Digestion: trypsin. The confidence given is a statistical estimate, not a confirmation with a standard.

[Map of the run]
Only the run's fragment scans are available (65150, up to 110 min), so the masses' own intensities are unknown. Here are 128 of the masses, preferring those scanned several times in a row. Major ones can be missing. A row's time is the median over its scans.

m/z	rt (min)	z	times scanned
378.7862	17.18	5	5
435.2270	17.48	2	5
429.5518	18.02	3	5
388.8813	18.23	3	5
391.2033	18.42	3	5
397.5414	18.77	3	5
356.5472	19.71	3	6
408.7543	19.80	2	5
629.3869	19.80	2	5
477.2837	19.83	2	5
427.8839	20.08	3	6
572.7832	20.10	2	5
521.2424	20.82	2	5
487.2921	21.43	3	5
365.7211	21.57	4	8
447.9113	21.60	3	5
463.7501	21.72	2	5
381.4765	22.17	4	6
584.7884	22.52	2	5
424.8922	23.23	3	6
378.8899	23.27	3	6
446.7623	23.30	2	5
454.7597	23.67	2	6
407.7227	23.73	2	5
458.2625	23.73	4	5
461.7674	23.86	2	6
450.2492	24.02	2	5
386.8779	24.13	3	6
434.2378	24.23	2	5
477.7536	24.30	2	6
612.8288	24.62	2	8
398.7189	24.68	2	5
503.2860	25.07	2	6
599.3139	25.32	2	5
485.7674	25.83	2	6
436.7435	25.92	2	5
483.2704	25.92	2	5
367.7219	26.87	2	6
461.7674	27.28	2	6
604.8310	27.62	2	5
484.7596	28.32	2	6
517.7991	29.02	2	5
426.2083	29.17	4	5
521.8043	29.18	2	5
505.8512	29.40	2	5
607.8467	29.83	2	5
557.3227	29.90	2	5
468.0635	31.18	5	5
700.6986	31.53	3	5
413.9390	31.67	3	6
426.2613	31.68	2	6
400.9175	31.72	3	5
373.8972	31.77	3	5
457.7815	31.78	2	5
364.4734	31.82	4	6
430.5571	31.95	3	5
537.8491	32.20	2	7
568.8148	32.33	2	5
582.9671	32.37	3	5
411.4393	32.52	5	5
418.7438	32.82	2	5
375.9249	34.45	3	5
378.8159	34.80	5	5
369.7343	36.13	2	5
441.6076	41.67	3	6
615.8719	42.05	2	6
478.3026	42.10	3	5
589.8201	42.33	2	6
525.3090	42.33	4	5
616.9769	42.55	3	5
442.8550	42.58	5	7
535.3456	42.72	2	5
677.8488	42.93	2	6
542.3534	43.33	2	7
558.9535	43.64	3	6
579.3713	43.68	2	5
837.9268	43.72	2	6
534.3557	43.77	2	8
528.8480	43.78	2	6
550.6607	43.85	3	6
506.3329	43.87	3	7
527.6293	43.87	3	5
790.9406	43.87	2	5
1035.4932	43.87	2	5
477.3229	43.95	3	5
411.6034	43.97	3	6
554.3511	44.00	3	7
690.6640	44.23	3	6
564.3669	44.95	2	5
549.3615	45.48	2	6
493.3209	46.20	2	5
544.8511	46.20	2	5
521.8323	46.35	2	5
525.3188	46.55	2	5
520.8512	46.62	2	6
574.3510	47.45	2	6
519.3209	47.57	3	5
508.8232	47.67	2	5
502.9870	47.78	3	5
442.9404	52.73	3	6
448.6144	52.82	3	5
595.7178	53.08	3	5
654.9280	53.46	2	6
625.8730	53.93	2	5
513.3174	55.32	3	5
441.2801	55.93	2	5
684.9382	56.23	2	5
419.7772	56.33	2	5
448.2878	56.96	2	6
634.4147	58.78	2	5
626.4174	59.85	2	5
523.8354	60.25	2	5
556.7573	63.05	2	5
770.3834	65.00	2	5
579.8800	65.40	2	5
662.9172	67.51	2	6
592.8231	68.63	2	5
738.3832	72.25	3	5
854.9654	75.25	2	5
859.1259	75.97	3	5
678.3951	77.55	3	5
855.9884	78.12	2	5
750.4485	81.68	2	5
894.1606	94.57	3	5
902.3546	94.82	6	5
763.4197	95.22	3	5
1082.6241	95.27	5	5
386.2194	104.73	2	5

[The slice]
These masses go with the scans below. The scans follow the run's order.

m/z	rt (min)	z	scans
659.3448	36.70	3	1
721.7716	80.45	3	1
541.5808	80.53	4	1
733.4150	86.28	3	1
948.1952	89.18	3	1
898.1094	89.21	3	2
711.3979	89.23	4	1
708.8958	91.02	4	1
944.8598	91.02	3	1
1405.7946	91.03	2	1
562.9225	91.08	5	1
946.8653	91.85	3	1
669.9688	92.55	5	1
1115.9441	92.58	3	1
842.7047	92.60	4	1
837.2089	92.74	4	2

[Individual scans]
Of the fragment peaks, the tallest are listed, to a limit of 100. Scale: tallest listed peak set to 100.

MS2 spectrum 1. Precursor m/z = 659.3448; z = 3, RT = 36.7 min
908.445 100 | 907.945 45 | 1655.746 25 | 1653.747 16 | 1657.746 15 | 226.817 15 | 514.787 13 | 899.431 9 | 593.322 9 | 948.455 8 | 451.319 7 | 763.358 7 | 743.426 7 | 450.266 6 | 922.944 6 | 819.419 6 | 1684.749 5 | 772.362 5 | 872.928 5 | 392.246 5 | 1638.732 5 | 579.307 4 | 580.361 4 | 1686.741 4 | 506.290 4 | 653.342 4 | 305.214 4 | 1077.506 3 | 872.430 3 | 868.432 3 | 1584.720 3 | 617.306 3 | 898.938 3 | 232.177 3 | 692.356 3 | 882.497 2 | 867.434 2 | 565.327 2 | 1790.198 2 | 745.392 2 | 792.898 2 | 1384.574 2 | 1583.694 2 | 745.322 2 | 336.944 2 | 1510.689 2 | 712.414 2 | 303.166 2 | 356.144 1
Ions assigned:
- y1 +K[TMTpro], 451.32
- y2 +E, 580.36
- y3 +Y, 743.43
- y4(2+) +R, 450.27
- y5(2+) +E, 514.79
- y6(2+) +E, 579.31
- y8(2+) +PQ[Deamidated], 692.36
- y10(2+) +NS, 792.90
- b1 +[TMTpro]-S, 392.25
- b2 +N, 506.29
- b3 +S, 593.32
- b5 +PQ[Deamidated], 819.42
- b6 +E, 948.46
- b7 +E, 1077.51
- b8(2+) +R, 617.31
- b10(2+) +YE, 763.36
- y4-NH3, 882.50
- a3, 565.33
- prec-H2O(3+), 653.34
- internal PQ[Deamidated]E, 356.14
- cleaved tag, 305.21
Possible sequences:
#1 [TMTpro]-SNSPQ[Deamidated]EERYEK[TMTpro] - firm, 98%

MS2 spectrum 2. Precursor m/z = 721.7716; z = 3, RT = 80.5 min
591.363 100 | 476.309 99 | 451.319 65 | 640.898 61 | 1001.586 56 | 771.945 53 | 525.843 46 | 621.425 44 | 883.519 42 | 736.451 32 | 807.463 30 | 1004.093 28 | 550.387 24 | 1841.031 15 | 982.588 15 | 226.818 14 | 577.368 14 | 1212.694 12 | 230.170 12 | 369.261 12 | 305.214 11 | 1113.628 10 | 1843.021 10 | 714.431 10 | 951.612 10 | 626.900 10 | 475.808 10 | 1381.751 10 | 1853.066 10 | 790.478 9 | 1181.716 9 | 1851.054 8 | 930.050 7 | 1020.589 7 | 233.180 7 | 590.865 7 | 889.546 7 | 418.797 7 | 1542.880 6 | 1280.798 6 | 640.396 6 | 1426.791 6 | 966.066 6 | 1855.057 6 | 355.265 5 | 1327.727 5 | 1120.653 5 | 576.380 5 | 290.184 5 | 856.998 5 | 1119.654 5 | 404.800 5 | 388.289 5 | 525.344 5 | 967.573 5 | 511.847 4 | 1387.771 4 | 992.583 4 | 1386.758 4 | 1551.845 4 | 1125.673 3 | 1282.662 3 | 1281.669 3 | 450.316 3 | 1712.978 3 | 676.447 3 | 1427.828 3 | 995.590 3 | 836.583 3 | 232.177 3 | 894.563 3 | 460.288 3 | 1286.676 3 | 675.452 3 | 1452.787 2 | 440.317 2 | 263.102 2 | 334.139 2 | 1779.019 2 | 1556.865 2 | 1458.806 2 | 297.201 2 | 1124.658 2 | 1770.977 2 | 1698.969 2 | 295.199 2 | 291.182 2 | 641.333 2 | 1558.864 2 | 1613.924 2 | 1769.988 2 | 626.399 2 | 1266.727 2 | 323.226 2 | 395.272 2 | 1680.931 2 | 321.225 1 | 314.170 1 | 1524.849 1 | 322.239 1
Ions assigned:
- y1 +K[TMTpro], 451.32
- y2 +V, 550.39
- y3 +A, 621.43
- y4 +D, 736.45
- y5 +F, 883.52
- y6 +V, 982.59
- y7 +M, 1113.63
- y8 +V, 1212.69
- y9 +D, 1327.73
- y10 +V, 1426.79
- b1(2+) +[TMTpro]-K[TMTpro], 369.26
- b2 +V, 836.58
- b2(2+), 418.80
- b3 +D, 951.61
- b3(2+), 476.31
- b4(2+) +V, 525.84
- b5 +M, 1181.72
- b5(2+), 591.36
- b6 +V, 1280.80
- b6(2+), 640.90
- b7(2+) +F, 714.43
- b8 +D, 1542.88
- b8(2+), 771.95
- b9 +A, 1613.92
- b9(2+), 807.46
- b10 +V, 1712.98
- b10(2+), 857.00
- internal FD, 263.10
- internal VDV, 314.17
- internal FDA, 334.14
- cleaved tag, 305.21
Possible sequences:
#1 [TMTpro]-K[TMTpro]VDVMVFDAVK[TMTpro] - firm, 99%

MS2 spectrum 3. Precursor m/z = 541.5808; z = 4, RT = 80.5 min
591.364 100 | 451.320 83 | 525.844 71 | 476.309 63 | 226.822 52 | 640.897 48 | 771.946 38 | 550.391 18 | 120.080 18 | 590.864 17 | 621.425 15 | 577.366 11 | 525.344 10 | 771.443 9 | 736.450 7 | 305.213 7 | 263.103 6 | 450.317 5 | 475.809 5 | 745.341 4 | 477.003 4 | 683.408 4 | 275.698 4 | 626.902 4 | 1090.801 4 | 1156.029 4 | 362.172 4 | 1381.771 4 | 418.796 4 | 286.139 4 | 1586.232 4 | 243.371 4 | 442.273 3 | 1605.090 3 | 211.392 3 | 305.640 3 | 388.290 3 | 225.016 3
Same neutral mass as scan 2, at another charge and at about the same time. Shared peaks include scan 2's b4(2+), b5(2+), b6(2+), b8(2+), y1, y2, y3 and y4.
Ions assigned:
- y1 +K[TMTpro], 451.32
- y2 +V, 550.39
- y2(2+), 275.70
- y3 +A, 621.43
- y4 +D, 736.45
- b2(2+) +[TMTpro]-K[TMTpro]V, 418.80
- b3(2+) +D, 476.31
- b4(2+) +V, 525.84
- b5(2+) +M, 591.36
- b6(2+) +V, 640.90
- b8(2+) +FD, 771.95
- internal FD, 263.10
- internal DAV, 286.14
- internal VFD, 362.17
- imm(F), 120.08
- cleaved tag, 305.21
Possible sequences:
#1 [TMTpro]-K[TMTpro]VDVMVFDAVK[TMTpro] - firm, 99%

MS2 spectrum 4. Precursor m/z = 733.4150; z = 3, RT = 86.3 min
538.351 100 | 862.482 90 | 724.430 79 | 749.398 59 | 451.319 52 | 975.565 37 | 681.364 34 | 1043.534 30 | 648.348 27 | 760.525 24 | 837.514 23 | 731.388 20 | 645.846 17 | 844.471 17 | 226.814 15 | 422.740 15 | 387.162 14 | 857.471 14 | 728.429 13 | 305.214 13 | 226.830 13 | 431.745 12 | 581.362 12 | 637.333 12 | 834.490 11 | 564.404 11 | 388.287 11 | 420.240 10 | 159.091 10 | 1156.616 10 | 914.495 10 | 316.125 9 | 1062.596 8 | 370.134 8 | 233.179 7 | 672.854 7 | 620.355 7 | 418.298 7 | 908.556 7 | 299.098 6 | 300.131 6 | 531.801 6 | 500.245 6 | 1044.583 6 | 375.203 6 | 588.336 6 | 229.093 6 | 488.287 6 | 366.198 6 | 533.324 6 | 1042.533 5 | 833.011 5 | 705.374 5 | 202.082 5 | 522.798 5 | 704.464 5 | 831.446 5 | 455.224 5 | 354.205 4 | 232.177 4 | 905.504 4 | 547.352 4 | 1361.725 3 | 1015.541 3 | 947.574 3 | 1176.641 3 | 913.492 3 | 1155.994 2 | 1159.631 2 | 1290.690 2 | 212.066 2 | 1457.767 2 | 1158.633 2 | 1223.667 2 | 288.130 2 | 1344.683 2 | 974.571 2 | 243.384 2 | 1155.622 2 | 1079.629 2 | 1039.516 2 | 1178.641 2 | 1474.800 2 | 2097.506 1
Ions assigned:
- y1 +K[TMTpro], 451.32
- y2 +S, 538.35
- y3 +W, 724.43
- y4 +L, 837.51
- y5 +A, 908.56
- y8 +SNN, 1223.67
- b1 +[TMTpro]-D, 420.24
- b2 +I, 533.32
- b3 +D, 648.35
- b4 +T, 749.40
- b5 +L, 862.48
- b6 +I, 975.57
- b7 +S, 1062.60
- b8 +N, 1176.64
- b9 +N, 1290.69
- b10 +A, 1361.73
- b11 +L, 1474.80
- y3-NH3(2+), 354.21
- b4-H2O, 731.39
- b5-H2O, 844.47
- b7-H2O, 1044.58
- b8-H2O, 1158.63
- b10-NH3, 1344.68
- b11-NH3, 1457.77
- a3, 620.36
- a5, 834.49
- a6, 947.57
- internal SN, 202.08
- internal NN, 229.09
- internal NNA, 300.13
- internal SNN, 316.13
- internal SNNA, 387.16
- imm(W), 159.09
- cleaved tag, 305.21
- b8-H2O+i, 1159.63
Possible sequences:
#1 [TMTpro]-DIDTLISNNALWSK[TMTpro] - firm, 99%
Probably mixed in: [TMTpro]-LYFEGELIDAATNK[TMTpro]PVIK[TMTpro]/4 at m/z 734.18, with y2 564.40, b2 581.36, b3 728.43, y4 760.53, b4 857.47, b5 914.50, b6 1043.53, b7 1156.62

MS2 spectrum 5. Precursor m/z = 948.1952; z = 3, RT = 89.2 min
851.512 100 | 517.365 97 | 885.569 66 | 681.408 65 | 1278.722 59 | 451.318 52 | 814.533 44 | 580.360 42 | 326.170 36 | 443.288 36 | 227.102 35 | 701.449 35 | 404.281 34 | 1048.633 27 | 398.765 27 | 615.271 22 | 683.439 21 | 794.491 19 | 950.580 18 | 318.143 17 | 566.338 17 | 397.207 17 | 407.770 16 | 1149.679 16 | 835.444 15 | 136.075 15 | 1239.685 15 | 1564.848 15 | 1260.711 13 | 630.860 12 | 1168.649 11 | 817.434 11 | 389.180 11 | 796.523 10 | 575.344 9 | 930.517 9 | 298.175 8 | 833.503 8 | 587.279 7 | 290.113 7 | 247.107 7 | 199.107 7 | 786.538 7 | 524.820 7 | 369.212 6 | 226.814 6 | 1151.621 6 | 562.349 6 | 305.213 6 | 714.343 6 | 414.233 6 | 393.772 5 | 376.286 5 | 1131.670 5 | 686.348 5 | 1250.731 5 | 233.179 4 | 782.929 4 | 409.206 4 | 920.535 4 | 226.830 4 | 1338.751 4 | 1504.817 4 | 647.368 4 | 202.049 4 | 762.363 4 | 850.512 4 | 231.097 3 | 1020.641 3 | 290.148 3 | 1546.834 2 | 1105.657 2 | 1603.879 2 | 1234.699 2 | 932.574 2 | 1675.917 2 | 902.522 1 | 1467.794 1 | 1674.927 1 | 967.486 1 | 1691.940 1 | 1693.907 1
Ions assigned:
- y1 +K[TMTpro], 451.32
- y2 +E, 580.36
- y3 +T, 681.41
- y4 +L, 794.49
- y5 +G, 851.51
- y6 +V, 950.58
- y7 +W[Dioxidation], 1168.65
- y8 +A, 1239.69
- y9 +V, 1338.75
- y10 +E, 1467.79
- y11 +P, 1564.85
- y11(2+), 782.93
- b1 +[TMTpro]-V, 404.28
- b2 +I, 517.37
- b4 +PS, 701.45
- b5 +I, 814.53
- b6 +A, 885.57
- b7 +Y, 1048.63
- b8 +T, 1149.68
- b9 +E, 1278.72
- b11 +PE, 1504.82
- b12 +V, 1603.88
- b13 +A, 1674.93
- y2-H2O, 562.35
- y5-H2O, 833.50
- y6-H2O, 932.57
- y7-NH3, 1151.62
- y11-H2O, 1546.83
- b4-H2O, 683.44
- b5-H2O, 796.52
- b8-H2O, 1131.67
- b9-H2O, 1260.71
- a1, 376.29
- a5, 786.54
- a7, 1020.64
- a9, 1250.73
- internal EP-CO, 199.11
- internal EP, 227.10
- internal TE, 231.10
- internal AW[Dioxidation], 290.11
- internal W[Dioxidation]V-CO, 290.15
- internal IPS, 298.18
- internal W[Dioxidation]V, 318.14
- internal PEV, 326.17
- internal PSIA, 369.21
- internal VAW[Dioxidation], 389.18
- internal PEVA, 397.21
- internal PEVAW[Dioxidation], 615.27
- internal PEVAW[Dioxidation]V, 714.34
- imm(Y), 136.08
- cleaved tag, 305.21
- b13+i, 1675.92
Possible sequences:
#1 [TMTpro]-VIPSIAYTEPEVAW[Dioxidation]VGLTEK[TMTpro] - good, 90%

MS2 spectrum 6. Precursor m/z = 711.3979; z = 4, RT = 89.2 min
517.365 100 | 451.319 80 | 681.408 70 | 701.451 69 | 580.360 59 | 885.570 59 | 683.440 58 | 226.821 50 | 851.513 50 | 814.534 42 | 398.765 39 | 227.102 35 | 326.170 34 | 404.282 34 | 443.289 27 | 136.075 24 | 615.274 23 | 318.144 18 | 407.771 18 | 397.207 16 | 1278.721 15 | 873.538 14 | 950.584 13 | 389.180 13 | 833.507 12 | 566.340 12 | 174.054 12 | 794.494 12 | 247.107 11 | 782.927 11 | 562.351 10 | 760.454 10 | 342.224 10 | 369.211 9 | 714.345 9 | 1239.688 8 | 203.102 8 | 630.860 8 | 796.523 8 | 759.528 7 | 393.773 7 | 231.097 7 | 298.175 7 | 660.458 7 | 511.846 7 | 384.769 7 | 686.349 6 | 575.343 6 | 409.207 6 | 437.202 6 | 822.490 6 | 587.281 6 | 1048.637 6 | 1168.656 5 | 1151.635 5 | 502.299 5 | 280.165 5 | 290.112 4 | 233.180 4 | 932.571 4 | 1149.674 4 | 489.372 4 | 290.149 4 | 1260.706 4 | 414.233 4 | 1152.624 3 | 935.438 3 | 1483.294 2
The same neutral mass as scan 5, at another charge and at about the same time. Shared peaks include scan 5's y2, y3, y4, y5, y6, y7, y8 and y11(2+).
Ions assigned:
- y1 +K[TMTpro], 451.32
- y2 +E, 580.36
- y3 +T, 681.41
- y4 +L, 794.49
- y5 +G, 851.51
- y6 +V, 950.58
- y7 +W[Dioxidation], 1168.66
- y8 +A, 1239.69
- y11(2+) +PEV, 782.93
- b1 +[TMTpro]-V, 404.28
- b2 +I, 517.37
- b4 +PS, 701.45
- b5 +I, 814.53
- b6 +A, 885.57
- b7 +Y, 1048.64
- b8 +T, 1149.67
- b9 +E, 1278.72
- y2-H2O, 562.35
- y5-H2O, 833.51
- y6-H2O, 932.57
- b4-H2O, 683.44
- b5-H2O, 796.52
- b9-H2O, 1260.71
- a2, 489.37
- internal TE-CO, 203.10
- internal EP, 227.10
- internal TE, 231.10
- internal IPS-H2O, 280.17
- internal AW[Dioxidation], 290.11
- internal W[Dioxidation]V-CO, 290.15
- internal IPS, 298.18
- internal W[Dioxidation]V, 318.14
- internal PEV, 326.17
- internal PSIA, 369.21
- internal VAW[Dioxidation], 389.18
- internal PEVA, 397.21
- internal PEVAW[Dioxidation], 615.27
- internal PEVAW[Dioxidation]V, 714.35
- imm(Y), 136.08
Possible sequences:
#1 [TMTpro]-VIPSIAYTEPEVAW[Dioxidation]VGLTEK[TMTpro] - good, 90%

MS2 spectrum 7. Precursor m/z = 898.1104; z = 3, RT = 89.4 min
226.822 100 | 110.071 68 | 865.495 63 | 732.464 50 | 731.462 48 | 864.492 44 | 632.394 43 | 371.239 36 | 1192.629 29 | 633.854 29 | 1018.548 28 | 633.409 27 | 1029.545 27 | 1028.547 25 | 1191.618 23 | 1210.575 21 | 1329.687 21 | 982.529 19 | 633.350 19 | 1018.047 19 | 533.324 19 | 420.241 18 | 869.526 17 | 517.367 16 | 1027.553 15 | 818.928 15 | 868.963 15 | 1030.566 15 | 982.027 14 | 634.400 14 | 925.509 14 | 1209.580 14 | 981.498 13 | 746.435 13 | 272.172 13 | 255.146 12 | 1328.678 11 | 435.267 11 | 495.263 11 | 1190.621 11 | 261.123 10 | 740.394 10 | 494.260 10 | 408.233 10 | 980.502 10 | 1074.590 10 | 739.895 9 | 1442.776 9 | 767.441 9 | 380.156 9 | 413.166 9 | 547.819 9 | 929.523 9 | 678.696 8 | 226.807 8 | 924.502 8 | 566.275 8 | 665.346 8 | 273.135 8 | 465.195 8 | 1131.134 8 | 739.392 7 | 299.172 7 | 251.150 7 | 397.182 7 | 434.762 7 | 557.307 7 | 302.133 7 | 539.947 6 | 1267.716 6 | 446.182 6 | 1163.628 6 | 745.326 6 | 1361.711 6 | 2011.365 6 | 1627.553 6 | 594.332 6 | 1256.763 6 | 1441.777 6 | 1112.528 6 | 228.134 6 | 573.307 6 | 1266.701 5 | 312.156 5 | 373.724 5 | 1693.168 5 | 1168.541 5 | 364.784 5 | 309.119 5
Ions assigned:
- y4, 566.28
- y8, 981.50
- y9 +M, 1112.53
- y10 +P, 1209.58
- b3 +[TMTpro]-AEQ, 633.35
- b4 +I, 746.44
- b6 +SM[Oxidation], 980.50
Possible sequences:
#1 [TMTpro]-AEQISM[Oxidation]IFQDPMTSLNPYMR - good, 90%
Probably mixed in: [TMTpro]-DLVVHPGAGNPDGTVLNALLHYYPPIADVPR/4 at m/z 896.98, with y2 272.17, y3 371.24, b2 533.32, y5 557.31, b3 632.39, b4 731.46, y7 767.44, y8 864.49, y9 1027.55, y10 1190.62

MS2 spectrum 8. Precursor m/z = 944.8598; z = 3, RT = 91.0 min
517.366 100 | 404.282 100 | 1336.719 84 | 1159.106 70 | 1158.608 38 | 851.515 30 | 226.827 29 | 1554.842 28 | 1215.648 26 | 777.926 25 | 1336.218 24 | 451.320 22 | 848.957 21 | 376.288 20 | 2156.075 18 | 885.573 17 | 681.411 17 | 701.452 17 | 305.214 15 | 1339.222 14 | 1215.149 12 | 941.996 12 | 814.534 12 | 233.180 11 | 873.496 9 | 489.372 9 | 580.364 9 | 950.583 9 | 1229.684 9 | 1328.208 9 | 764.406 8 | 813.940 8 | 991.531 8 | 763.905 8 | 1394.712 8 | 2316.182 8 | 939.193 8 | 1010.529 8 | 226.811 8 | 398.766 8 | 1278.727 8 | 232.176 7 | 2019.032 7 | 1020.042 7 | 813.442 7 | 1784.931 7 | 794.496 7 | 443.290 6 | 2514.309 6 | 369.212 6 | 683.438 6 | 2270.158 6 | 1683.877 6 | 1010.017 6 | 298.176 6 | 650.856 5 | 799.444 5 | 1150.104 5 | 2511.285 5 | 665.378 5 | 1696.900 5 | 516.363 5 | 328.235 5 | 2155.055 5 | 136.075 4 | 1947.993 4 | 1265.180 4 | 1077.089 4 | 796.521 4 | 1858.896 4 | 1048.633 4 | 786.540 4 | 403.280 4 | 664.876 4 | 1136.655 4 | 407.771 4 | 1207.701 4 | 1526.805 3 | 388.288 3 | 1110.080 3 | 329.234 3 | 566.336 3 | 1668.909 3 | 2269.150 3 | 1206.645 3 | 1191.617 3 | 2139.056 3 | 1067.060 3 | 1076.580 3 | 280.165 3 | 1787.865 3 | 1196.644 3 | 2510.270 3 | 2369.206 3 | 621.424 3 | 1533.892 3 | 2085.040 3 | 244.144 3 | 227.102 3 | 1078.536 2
Relative to scan 6, the neutral mass is about 10.00 Da lighter. The peaks in common include scan 6's b7, b9, y1, y2, y3, y4, y5 and y6. Moved by the same mass, divided by the ion's charge: that scan's y11(2+) to 777.93.
Ions assigned:
- y1 +K[TMTpro], 451.32
- y2 +E, 580.36
- y3 +T, 681.41
- y4 +L, 794.50
- y5 +G, 851.52
- y6 +V, 950.58
- y7 +W, 1136.66
- y8 +A, 1207.70
- y11 +PE[Cation:Na]V, 1554.84
- y11(2+), 777.93
- y12 +E, 1683.88
- y13 +T, 1784.93
- y14 +Y, 1947.99
- y15 +A, 2019.03
- y15(2+), 1010.02
- y17(2+) +SI, 1110.08
- y18 +P, 2316.18
- y18(2+), 1158.61
- y19(2+) +I, 1215.15
- b1 +[TMTpro]-V, 404.28
- b2 +I, 517.37
- b4 +PS, 701.45
- b5 +I, 814.53
- b6 +A, 885.57
- b7 +Y, 1048.63
- b9 +TE, 1278.73
- b11 +PE[Cation:Na], 1526.81
- b13 +VA, 1696.90
- y18-NH3(2+), 1150.10
- y19-NH3(2+), 1206.65
- b4-H2O, 683.44
- b5-H2O, 796.52
- a1, 376.29
- a2, 489.37
- a5, 786.54
- a13, 1668.91
- prec-NH3(3+), 939.19
- internal EP, 227.10
- internal IPS-H2O, 280.17
- internal IPS, 298.18
- internal PSIA, 369.21
- imm(Y), 136.08
- cleaved tag, 305.21
- y18(2+)+i, 1159.11
- y19(2+)+i, 1215.65
Possible sequences:
#1 [TMTpro]-VIPSIAYTEPEVAWVGLTEK[TMTpro] with a sodium ion in place of a proton (+21.982 Da); the site is not settled - good, 90%

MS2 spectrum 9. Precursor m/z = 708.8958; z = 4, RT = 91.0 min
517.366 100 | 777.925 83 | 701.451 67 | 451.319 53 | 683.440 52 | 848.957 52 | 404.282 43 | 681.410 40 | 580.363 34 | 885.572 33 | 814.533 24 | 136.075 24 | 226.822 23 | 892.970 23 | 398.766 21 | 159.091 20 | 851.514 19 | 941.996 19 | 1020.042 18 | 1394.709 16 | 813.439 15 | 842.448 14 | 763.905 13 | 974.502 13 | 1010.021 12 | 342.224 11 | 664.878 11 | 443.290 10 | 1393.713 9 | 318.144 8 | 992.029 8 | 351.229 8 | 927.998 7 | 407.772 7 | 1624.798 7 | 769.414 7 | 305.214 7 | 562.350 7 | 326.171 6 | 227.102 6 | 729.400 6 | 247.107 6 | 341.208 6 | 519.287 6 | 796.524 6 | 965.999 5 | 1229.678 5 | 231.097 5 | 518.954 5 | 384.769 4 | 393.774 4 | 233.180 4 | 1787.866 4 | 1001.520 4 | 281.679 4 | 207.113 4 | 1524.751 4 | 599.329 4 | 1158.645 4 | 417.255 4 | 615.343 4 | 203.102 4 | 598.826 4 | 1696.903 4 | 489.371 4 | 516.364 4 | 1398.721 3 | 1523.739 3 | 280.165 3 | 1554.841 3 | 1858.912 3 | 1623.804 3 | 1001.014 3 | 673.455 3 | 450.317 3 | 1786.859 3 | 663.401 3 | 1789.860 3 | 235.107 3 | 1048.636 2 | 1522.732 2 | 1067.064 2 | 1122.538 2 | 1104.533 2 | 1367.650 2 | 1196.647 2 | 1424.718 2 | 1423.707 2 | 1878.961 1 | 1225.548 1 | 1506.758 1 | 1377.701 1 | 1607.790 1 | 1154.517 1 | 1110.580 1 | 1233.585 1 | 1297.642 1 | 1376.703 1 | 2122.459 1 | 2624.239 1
Same neutral mass and time as scan 8, whose b7, b13, y2, y3, y5, y11, y11(2+) and y15(2+) are here too. So it is probably the same peptide, although on its own this scan gives no match.
Ions assigned: none made
Possible sequences: not identified

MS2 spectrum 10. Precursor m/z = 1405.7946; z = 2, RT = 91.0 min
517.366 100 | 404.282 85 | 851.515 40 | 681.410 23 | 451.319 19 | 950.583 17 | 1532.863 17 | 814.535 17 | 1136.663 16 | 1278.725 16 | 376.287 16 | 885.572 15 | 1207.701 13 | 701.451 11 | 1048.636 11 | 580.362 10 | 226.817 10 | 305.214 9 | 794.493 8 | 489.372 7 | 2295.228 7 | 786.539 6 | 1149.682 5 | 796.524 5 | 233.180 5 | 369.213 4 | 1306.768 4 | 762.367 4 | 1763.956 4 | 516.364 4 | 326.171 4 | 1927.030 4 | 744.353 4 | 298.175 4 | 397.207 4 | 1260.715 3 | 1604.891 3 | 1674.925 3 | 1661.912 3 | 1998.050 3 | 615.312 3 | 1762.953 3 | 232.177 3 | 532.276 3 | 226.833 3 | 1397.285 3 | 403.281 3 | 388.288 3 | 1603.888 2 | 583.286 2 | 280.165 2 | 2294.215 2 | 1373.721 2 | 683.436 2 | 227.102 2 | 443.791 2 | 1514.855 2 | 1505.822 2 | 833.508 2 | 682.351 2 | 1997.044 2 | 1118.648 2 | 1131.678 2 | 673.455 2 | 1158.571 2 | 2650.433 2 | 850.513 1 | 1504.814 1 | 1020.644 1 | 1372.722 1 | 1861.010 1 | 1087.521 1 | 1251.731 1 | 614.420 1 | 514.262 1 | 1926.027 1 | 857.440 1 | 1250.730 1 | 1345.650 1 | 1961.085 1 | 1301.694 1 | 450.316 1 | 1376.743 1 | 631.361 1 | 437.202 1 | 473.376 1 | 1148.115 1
Compared with scan 8, this peptide measures about 21.98 Da lighter. The peaks in common include scan 8's y1, y2, y3, y4, y5, y6, y7 and y8. Moved by the same mass: scan 8's b11 to 1504.81, b13 to 1674.93, y11 to 1532.86, y12 to 1661.91, y13 to 1762.95.
Ions assigned:
- y1 +K[TMTpro], 451.32
- y2 +E, 580.36
- y3 +T, 681.41
- y4 +L, 794.49
- y5 +G, 851.52
- y6 +V, 950.58
- y7 +W, 1136.66
- y8 +A, 1207.70
- y9 +V, 1306.77
- y11 +PE, 1532.86
- y12 +E, 1661.91
- y13 +T, 1762.95
- y14 +Y, 1926.03
- y15 +A, 1997.04
- y18 +PSI, 2294.22
- b1 +[TMTpro]-V, 404.28
- b2 +I, 517.37
- b3 +P, 614.42
- b4 +S, 701.45
- b5 +I, 814.54
- b6 +A, 885.57
- b7 +Y, 1048.64
- b8 +T, 1149.68
- b9 +E, 1278.73
- b11 +PE, 1504.81
- b12 +V, 1603.89
- b13 +A, 1674.93
- b14 +W, 1861.01
- y5-H2O, 833.51
- y7-H2O, 1118.65
- y11-H2O, 1514.86
- b4-H2O, 683.44
- b5-H2O, 796.52
- b8-H2O, 1131.68
- b9-H2O, 1260.72
- a1, 376.29
- a2, 489.37
- a4, 673.46
- a5, 786.54
- a7, 1020.64
- a9, 1250.73
- prec-NH3(2+), 1397.29
- internal EP, 227.10
- internal IPS-H2O, 280.17
- internal IPS, 298.18
- internal PEV, 326.17
- internal PSIA, 369.21
- internal PEVA, 397.21
- internal PSIAY, 532.28
- internal PEVAW, 583.29
- internal PEVAWV, 682.35
- cleaved tag, 305.21
- a9+i, 1251.73
- b11+i, 1505.82
- b12+i, 1604.89
- y13+i, 1763.96
- y15+i, 1998.05
Possible sequences:
#1 [TMTpro]-VIPSIAYTEPEVAWVGLTEK[TMTpro] - firm, 99%

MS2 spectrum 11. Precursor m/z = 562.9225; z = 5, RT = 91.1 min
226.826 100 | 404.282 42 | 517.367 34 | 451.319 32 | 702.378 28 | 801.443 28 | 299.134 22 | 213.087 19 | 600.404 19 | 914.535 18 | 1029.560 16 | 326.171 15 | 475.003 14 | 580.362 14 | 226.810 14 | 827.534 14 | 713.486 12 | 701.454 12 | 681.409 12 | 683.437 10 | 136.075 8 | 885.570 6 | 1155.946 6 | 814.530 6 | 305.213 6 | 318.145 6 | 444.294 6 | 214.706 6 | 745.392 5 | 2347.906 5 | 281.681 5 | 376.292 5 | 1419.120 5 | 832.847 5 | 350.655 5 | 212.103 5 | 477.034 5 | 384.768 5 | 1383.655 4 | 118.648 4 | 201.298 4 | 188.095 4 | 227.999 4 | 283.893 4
The same neutral mass as scan 10, in a different charge state and at about the same time. Shared peaks include that scan's b1, b2, b4, b5, b6, y1, y2 and y3.
Ions assigned:
- y1 +K[TMTpro], 451.32
- y2 +E, 580.36
- y3 +T, 681.41
- b1 +[TMTpro]-V, 404.28
- b2 +I, 517.37
- b4 +PS, 701.45
- b5 +I, 814.53
- b6 +A, 885.57
- y2-H2O(2+), 281.68
- b4-H2O, 683.44
- a1, 376.29
- internal PEV, 326.17
- imm(Y), 136.08
- cleaved tag, 305.21
Possible sequences:
#1 [TMTpro]-VIPSIAYTEPEVAWVGLTEK[TMTpro] - good, 90%

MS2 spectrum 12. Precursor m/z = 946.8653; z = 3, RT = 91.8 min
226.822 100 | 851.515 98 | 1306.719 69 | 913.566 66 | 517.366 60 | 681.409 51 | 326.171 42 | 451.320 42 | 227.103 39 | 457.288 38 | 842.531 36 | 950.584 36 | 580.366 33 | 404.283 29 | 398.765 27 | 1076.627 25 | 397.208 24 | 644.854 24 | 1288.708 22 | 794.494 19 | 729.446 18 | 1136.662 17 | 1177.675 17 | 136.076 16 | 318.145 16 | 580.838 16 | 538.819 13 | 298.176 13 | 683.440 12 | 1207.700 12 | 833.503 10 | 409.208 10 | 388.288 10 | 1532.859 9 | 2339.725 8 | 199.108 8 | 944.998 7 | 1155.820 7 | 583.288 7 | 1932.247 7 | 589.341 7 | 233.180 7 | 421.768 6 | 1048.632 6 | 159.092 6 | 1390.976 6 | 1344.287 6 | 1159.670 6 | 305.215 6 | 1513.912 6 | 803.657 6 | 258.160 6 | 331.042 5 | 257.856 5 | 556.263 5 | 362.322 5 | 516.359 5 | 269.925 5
Relative to scan 11, the neutral mass is about 28.00 Da heavier. Recurring here: scan 11's b1, b2, y1, y2 and y3. Shifted by that mass: that scan's b4 to 729.45, b5 to 842.53, b6 to 913.57.
Ions assigned:
- y1 +K[TMTpro], 451.32
- y2 +E, 580.37
- y3 +T, 681.41
- y4 +L, 794.49
- y5 +G, 851.52
- y6 +V, 950.58
- y7 +W, 1136.66
- y8 +A, 1207.70
- y11 +PEV, 1532.86
- b1 +[TMTpro]-V, 404.28
- b2 +I, 517.37
- b4 +PS[Formyl], 729.45
- b5 +I, 842.53
- b6 +A, 913.57
- b7 +Y, 1076.63
- b8 +T, 1177.68
- b9 +E, 1306.72
- y5-H2O, 833.50
- b8-H2O, 1159.67
- b9-H2O, 1288.71
- a7, 1048.63
- internal EP-CO, 199.11
- internal EP, 227.10
- internal IPS[Formyl], 326.17
- internal PS[Formyl]IA, 397.21
- internal PEVAW, 583.29
- imm(Y), 136.08
- imm(W), 159.09
- cleaved tag, 305.22
Possible sequences:
#1 [TMTpro]-VIPS[Formyl]IAYTEPEVAWVGLTEK[TMTpro] - good, 85%

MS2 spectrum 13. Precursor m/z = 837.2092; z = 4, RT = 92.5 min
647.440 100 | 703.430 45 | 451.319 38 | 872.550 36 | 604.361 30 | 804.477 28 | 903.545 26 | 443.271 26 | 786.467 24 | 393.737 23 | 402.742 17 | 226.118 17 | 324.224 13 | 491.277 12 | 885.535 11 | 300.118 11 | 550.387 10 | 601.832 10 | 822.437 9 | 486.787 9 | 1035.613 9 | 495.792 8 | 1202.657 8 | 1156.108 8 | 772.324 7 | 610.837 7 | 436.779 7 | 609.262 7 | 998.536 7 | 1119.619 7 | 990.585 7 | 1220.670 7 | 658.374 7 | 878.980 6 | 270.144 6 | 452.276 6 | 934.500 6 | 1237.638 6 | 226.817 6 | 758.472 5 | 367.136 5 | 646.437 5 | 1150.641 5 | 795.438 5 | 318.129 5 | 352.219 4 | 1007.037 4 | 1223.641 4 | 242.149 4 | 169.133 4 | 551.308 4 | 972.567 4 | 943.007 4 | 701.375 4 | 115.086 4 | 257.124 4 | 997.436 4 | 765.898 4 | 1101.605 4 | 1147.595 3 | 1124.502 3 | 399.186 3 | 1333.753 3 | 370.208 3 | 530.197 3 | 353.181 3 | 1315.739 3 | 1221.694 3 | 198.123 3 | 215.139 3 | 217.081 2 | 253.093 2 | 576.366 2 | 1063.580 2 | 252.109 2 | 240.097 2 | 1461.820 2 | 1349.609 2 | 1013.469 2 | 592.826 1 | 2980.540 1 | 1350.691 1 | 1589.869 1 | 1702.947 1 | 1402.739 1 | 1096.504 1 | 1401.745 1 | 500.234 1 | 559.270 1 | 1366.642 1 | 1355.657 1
Ions assigned:
- y1 +K[TMTpro], 451.32
- y2 +V, 550.39
- y3 +P, 647.44
- y3(2+), 324.22
- y5 +PQ, 872.55
- y5(2+), 436.78
- y6 +Y, 1035.61
- y7 +D, 1150.64
- y9 +NH, 1401.75
- y9(2+), 701.38
- y10(2+) +E, 765.90
- y11(2+) +L, 822.44
- y12(2+) +I, 878.98
- y13(2+) +Q, 943.01
- y14(2+) +Q, 1007.04
- y15(2+) +L, 1063.58
- b2 +[TMTpro]-GE, 491.28
- b3 +L, 604.36
- b4 +V, 703.43
- b5 +T, 804.48
- b6 +V, 903.55
- b7 +S, 990.59
- b8 +E, 1119.62
- b9 +T, 1220.67
- b10 +L, 1333.75
- b11 +Q, 1461.82
- b12 +Q, 1589.87
- b13 +I, 1702.95
- b18(2+), 1156.11
- b19(2+) +Y, 1237.64
- y4-NH3, 758.47
- y13-NH3(2+), 934.50
- b5-H2O, 786.47
- b6-H2O, 885.54
- b7-H2O, 972.57
- b8-H2O, 1101.61
- b9-H2O, 1202.66
- b10-H2O, 1315.74
- b18-NH3(2+), 1147.60
- a3, 576.37
- internal PQ-CO, 198.12
- internal TL, 215.14
- internal SE, 217.08
- internal PQ, 226.12
- internal LQ, 242.15
- internal NH, 252.11
- internal HD, 253.09
- internal QQ, 257.12
- internal SET-H2O, 300.12
- internal SET, 318.13
- internal NHD, 367.14
- internal LQQ, 370.21
- internal NHDY, 530.20
- y9+i, 1402.74
Possible sequences:
#1 [TMTpro]-GELVTVSETLQQILENHDYPQPVK[TMTpro] - firm, 99%

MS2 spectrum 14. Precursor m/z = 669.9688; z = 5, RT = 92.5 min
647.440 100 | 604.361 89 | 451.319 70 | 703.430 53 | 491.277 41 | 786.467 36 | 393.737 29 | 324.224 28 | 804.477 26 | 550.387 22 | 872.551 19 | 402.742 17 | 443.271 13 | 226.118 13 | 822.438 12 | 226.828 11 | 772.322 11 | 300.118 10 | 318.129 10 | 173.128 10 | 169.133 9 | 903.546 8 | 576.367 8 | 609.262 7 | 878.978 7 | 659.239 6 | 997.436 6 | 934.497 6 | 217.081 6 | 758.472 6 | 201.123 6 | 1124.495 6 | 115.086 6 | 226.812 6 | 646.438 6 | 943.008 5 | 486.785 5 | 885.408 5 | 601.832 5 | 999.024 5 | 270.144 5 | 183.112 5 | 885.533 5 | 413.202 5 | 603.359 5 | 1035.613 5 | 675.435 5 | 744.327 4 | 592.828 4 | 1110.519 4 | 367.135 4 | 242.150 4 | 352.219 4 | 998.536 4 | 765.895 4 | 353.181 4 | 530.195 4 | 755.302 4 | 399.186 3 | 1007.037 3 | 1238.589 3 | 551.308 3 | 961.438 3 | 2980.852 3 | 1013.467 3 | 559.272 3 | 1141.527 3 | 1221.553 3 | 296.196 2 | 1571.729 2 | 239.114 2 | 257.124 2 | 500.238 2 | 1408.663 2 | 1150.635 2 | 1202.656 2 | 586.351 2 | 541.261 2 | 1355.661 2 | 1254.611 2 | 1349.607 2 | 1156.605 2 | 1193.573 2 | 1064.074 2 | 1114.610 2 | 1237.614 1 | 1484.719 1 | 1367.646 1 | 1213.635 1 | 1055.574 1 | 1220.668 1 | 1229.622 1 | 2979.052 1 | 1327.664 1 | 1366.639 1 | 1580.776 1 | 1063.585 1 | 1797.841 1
Same neutral mass as scan 13, in a different charge state and at about the same time. The peaks in common include that scan's y6, y7, y10(2+), y11(2+), y12(2+), y13(2+), y14(2+) and y15(2+).
Ions assigned:
- y1 +K[TMTpro], 451.32
- y2 +V, 550.39
- y3 +P, 647.44
- y3(2+), 324.22
- y5 +PQ, 872.55
- y6 +Y, 1035.61
- y7 +D, 1150.64
- y10(2+) +ENH, 765.90
- y11(2+) +L, 822.44
- y12(2+) +I, 878.98
- y13(2+) +Q, 943.01
- y14(2+) +Q, 1007.04
- y15(2+) +L, 1063.59
- b2 +[TMTpro]-GE, 491.28
- b3 +L, 604.36
- b4 +V, 703.43
- b5 +T, 804.48
- b6 +V, 903.55
- b9 +SET, 1220.67
- y4-NH3, 758.47
- y13-NH3(2+), 934.50
- y18-NH3(2+), 1213.64
- b3-H2O, 586.35
- b5-H2O, 786.47
- b6-H2O, 885.53
- b9-H2O, 1202.66
- a3, 576.37
- a4, 675.44
- internal VT-CO, 173.13
- internal VT-H2O, 183.11
- internal VT, 201.12
- internal SE, 217.08
- internal PQ, 226.12
- internal LQ, 242.15
- internal QQ, 257.12
- internal SET-H2O, 300.12
- internal SET, 318.13
- internal NHD, 367.14
- internal NHDY, 530.20
Possible sequences:
#1 [TMTpro]-GELVTVSETLQQILENHDYPQPVK[TMTpro] - firm, 99%

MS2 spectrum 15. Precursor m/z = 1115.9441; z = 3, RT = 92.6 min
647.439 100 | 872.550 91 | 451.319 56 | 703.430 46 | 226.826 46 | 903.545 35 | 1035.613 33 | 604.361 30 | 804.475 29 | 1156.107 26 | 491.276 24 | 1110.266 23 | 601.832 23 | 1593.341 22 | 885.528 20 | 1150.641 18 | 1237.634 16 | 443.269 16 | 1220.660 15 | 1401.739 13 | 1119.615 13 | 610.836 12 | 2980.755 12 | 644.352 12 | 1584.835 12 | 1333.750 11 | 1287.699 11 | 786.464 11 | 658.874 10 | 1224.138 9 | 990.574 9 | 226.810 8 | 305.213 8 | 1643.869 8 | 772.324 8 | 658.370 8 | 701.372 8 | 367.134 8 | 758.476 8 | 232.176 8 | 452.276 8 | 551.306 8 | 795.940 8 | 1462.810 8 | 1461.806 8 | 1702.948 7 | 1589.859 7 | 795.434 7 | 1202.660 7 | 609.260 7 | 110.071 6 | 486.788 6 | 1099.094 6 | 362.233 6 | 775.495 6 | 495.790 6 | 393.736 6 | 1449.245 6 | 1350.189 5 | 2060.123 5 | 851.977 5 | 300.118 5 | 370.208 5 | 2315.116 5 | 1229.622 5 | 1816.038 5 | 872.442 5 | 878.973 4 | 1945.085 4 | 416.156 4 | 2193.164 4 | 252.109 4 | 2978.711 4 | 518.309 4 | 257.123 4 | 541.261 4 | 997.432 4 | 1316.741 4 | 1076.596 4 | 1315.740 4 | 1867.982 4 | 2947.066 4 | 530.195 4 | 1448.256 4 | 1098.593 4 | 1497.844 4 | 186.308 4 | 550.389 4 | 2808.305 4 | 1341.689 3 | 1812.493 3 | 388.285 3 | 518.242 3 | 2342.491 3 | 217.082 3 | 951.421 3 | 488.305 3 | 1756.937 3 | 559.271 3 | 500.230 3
Same neutral mass as scan 13, at another charge and at about the same time. The peaks in common include scan 13's y2, y3, y5, y6, y7, y9, y9(2+) and y12(2+).
Ions assigned:
- y1 +K[TMTpro], 451.32
- y2 +V, 550.39
- y3 +P, 647.44
- y4 +Q, 775.50
- y5 +P, 872.55
- y6 +Y, 1035.61
- y6(2+), 518.31
- y7 +D, 1150.64
- y8 +H, 1287.70
- y8(2+), 644.35
- y9 +N, 1401.74
- y9(2+), 701.37
- y11 +LE, 1643.87
- y12 +I, 1756.94
- y12(2+), 878.97
- b1 +[TMTpro]-G, 362.23
- b2 +E, 491.28
- b3 +L, 604.36
- b4 +V, 703.43
- b5 +T, 804.48
- b6 +V, 903.55
- b7 +S, 990.57
- b8 +E, 1119.62
- b9 +T, 1220.66
- b10 +L, 1333.75
- b11 +Q, 1461.81
- b12 +Q, 1589.86
- b13 +I, 1702.95
- b14 +L, 1816.04
- b15 +E, 1945.09
- b17(2+) +NH, 1098.59
- b18(2+) +D, 1156.11
- b19(2+) +Y, 1237.63
- b21(2+) +PQ, 1350.19
- b23(2+) +PV, 1448.26
- y4-NH3, 758.48
- y13-NH3, 1867.98
- b5-H2O, 786.46
- b6-H2O, 885.53
- b9-H2O, 1202.66
- b10-H2O, 1315.74
- b21-NH3(2+), 1341.69
- prec-NH3(3+), 1110.27
- internal SE, 217.08
- internal NH, 252.11
- internal QQ, 257.12
- internal NHD, 367.13
- internal LQQ, 370.21
- internal HDY, 416.16
- internal NHDY, 530.20
- imm(H), 110.07
- cleaved tag, 305.21
- b17(2+)+i, 1099.09
- b10-H2O+i, 1316.74
- b11+i, 1462.81
Possible sequences:
#1 [TMTpro]-GELVTVSETLQQILENHDYPQPVK[TMTpro] - firm, 99%

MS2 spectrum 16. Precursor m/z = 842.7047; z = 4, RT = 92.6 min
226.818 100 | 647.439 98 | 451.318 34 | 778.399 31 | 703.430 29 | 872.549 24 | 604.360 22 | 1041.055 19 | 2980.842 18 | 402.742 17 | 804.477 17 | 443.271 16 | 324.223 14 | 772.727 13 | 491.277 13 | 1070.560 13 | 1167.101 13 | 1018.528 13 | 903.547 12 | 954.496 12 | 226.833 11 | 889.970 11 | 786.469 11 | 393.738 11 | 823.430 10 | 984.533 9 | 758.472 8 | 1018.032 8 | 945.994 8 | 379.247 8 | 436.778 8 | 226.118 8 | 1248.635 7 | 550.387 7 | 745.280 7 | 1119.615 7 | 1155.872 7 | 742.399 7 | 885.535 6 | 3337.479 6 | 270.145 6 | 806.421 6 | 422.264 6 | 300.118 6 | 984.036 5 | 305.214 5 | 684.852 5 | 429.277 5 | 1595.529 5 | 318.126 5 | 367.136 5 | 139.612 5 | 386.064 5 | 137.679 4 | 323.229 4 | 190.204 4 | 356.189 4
Against scan 15, this peptide measures about 21.98 Da heavier. The peaks in common include that scan's b4, b5, b6, b8, y1, y2, y3 and y5. Shifted by that mass, divided by the ion's charge: scan 15's b18(2+) to 1167.10, b19(2+) to 1248.64, y12(2+) to 889.97.
Ions assigned:
- y1 +K[TMTpro], 451.32
- y2 +V, 550.39
- y3 +P, 647.44
- y3(2+), 324.22
- y5 +PQ, 872.55
- y5(2+), 436.78
- y12(2+), 889.97
- y14(2+) +QQ, 1018.03
- b2 +[TMTpro]-GE, 491.28
- b3 +L, 604.36
- b4 +V, 703.43
- b5 +T, 804.48
- b6 +V, 903.55
- b8 +SE, 1119.62
- b18(2+), 1167.10
- b19(2+) +Y, 1248.64
- y4-NH3, 758.47
- b5-H2O, 786.47
- b6-H2O, 885.54
- internal PQ, 226.12
- internal SET-H2O, 300.12
- internal SET, 318.13
- internal NHD, 367.14
- cleaved tag, 305.21
- y14(2+)+i, 1018.53
Possible sequences:
#1 [TMTpro]-GELVTVSETLQQILENHDYPQPVK[TMTpro] + a sodium ion in place of a proton (+21.982 Da) (site open) - good, 90%

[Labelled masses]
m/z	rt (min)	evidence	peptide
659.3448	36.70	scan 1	[TMTpro]-SNSPQ[Deamidated]EERYEK[TMTpro]
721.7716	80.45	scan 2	[TMTpro]-K[TMTpro]VDVMVFDAVK[TMTpro]
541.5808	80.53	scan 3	[TMTpro]-K[TMTpro]VDVMVFDAVK[TMTpro]
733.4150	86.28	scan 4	[TMTpro]-DIDTLISNNALWSK[TMTpro]
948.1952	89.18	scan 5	[TMTpro]-VIPSIAYTEPEVAW[Dioxidation]VGLTEK[TMTpro]
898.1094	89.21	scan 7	[TMTpro]-AEQISM[Oxidation]IFQDPMTSLNPYMR
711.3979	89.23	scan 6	[TMTpro]-VIPSIAYTEPEVAW[Dioxidation]VGLTEK[TMTpro]
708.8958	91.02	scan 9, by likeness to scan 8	[TMTpro]-VIPSIAYTEPEVAWVGLTEK[TMTpro] and a sodium ion in place of a proton (+21.982 Da), position not fixed by the fragments
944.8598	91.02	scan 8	[TMTpro]-VIPSIAYTEPEVAWVGLTEK[TMTpro] plus a sodium ion in place of a proton (+21.982 Da), site not determined
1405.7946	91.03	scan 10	[TMTpro]-VIPSIAYTEPEVAWVGLTEK[TMTpro]
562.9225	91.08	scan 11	[TMTpro]-VIPSIAYTEPEVAWVGLTEK[TMTpro]
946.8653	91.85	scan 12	[TMTpro]-VIPS[Formyl]IAYTEPEVAWVGLTEK[TMTpro]
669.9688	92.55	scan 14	[TMTpro]-GELVTVSETLQQILENHDYPQPVK[TMTpro]
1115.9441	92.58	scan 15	[TMTpro]-GELVTVSETLQQILENHDYPQPVK[TMTpro]
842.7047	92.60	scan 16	[TMTpro]-GELVTVSETLQQILENHDYPQPVK[TMTpro] with a sodium ion in place of a proton (+21.982 Da); the site is not settled
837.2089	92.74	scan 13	[TMTpro]-GELVTVSETLQQILENHDYPQPVK[TMTpro]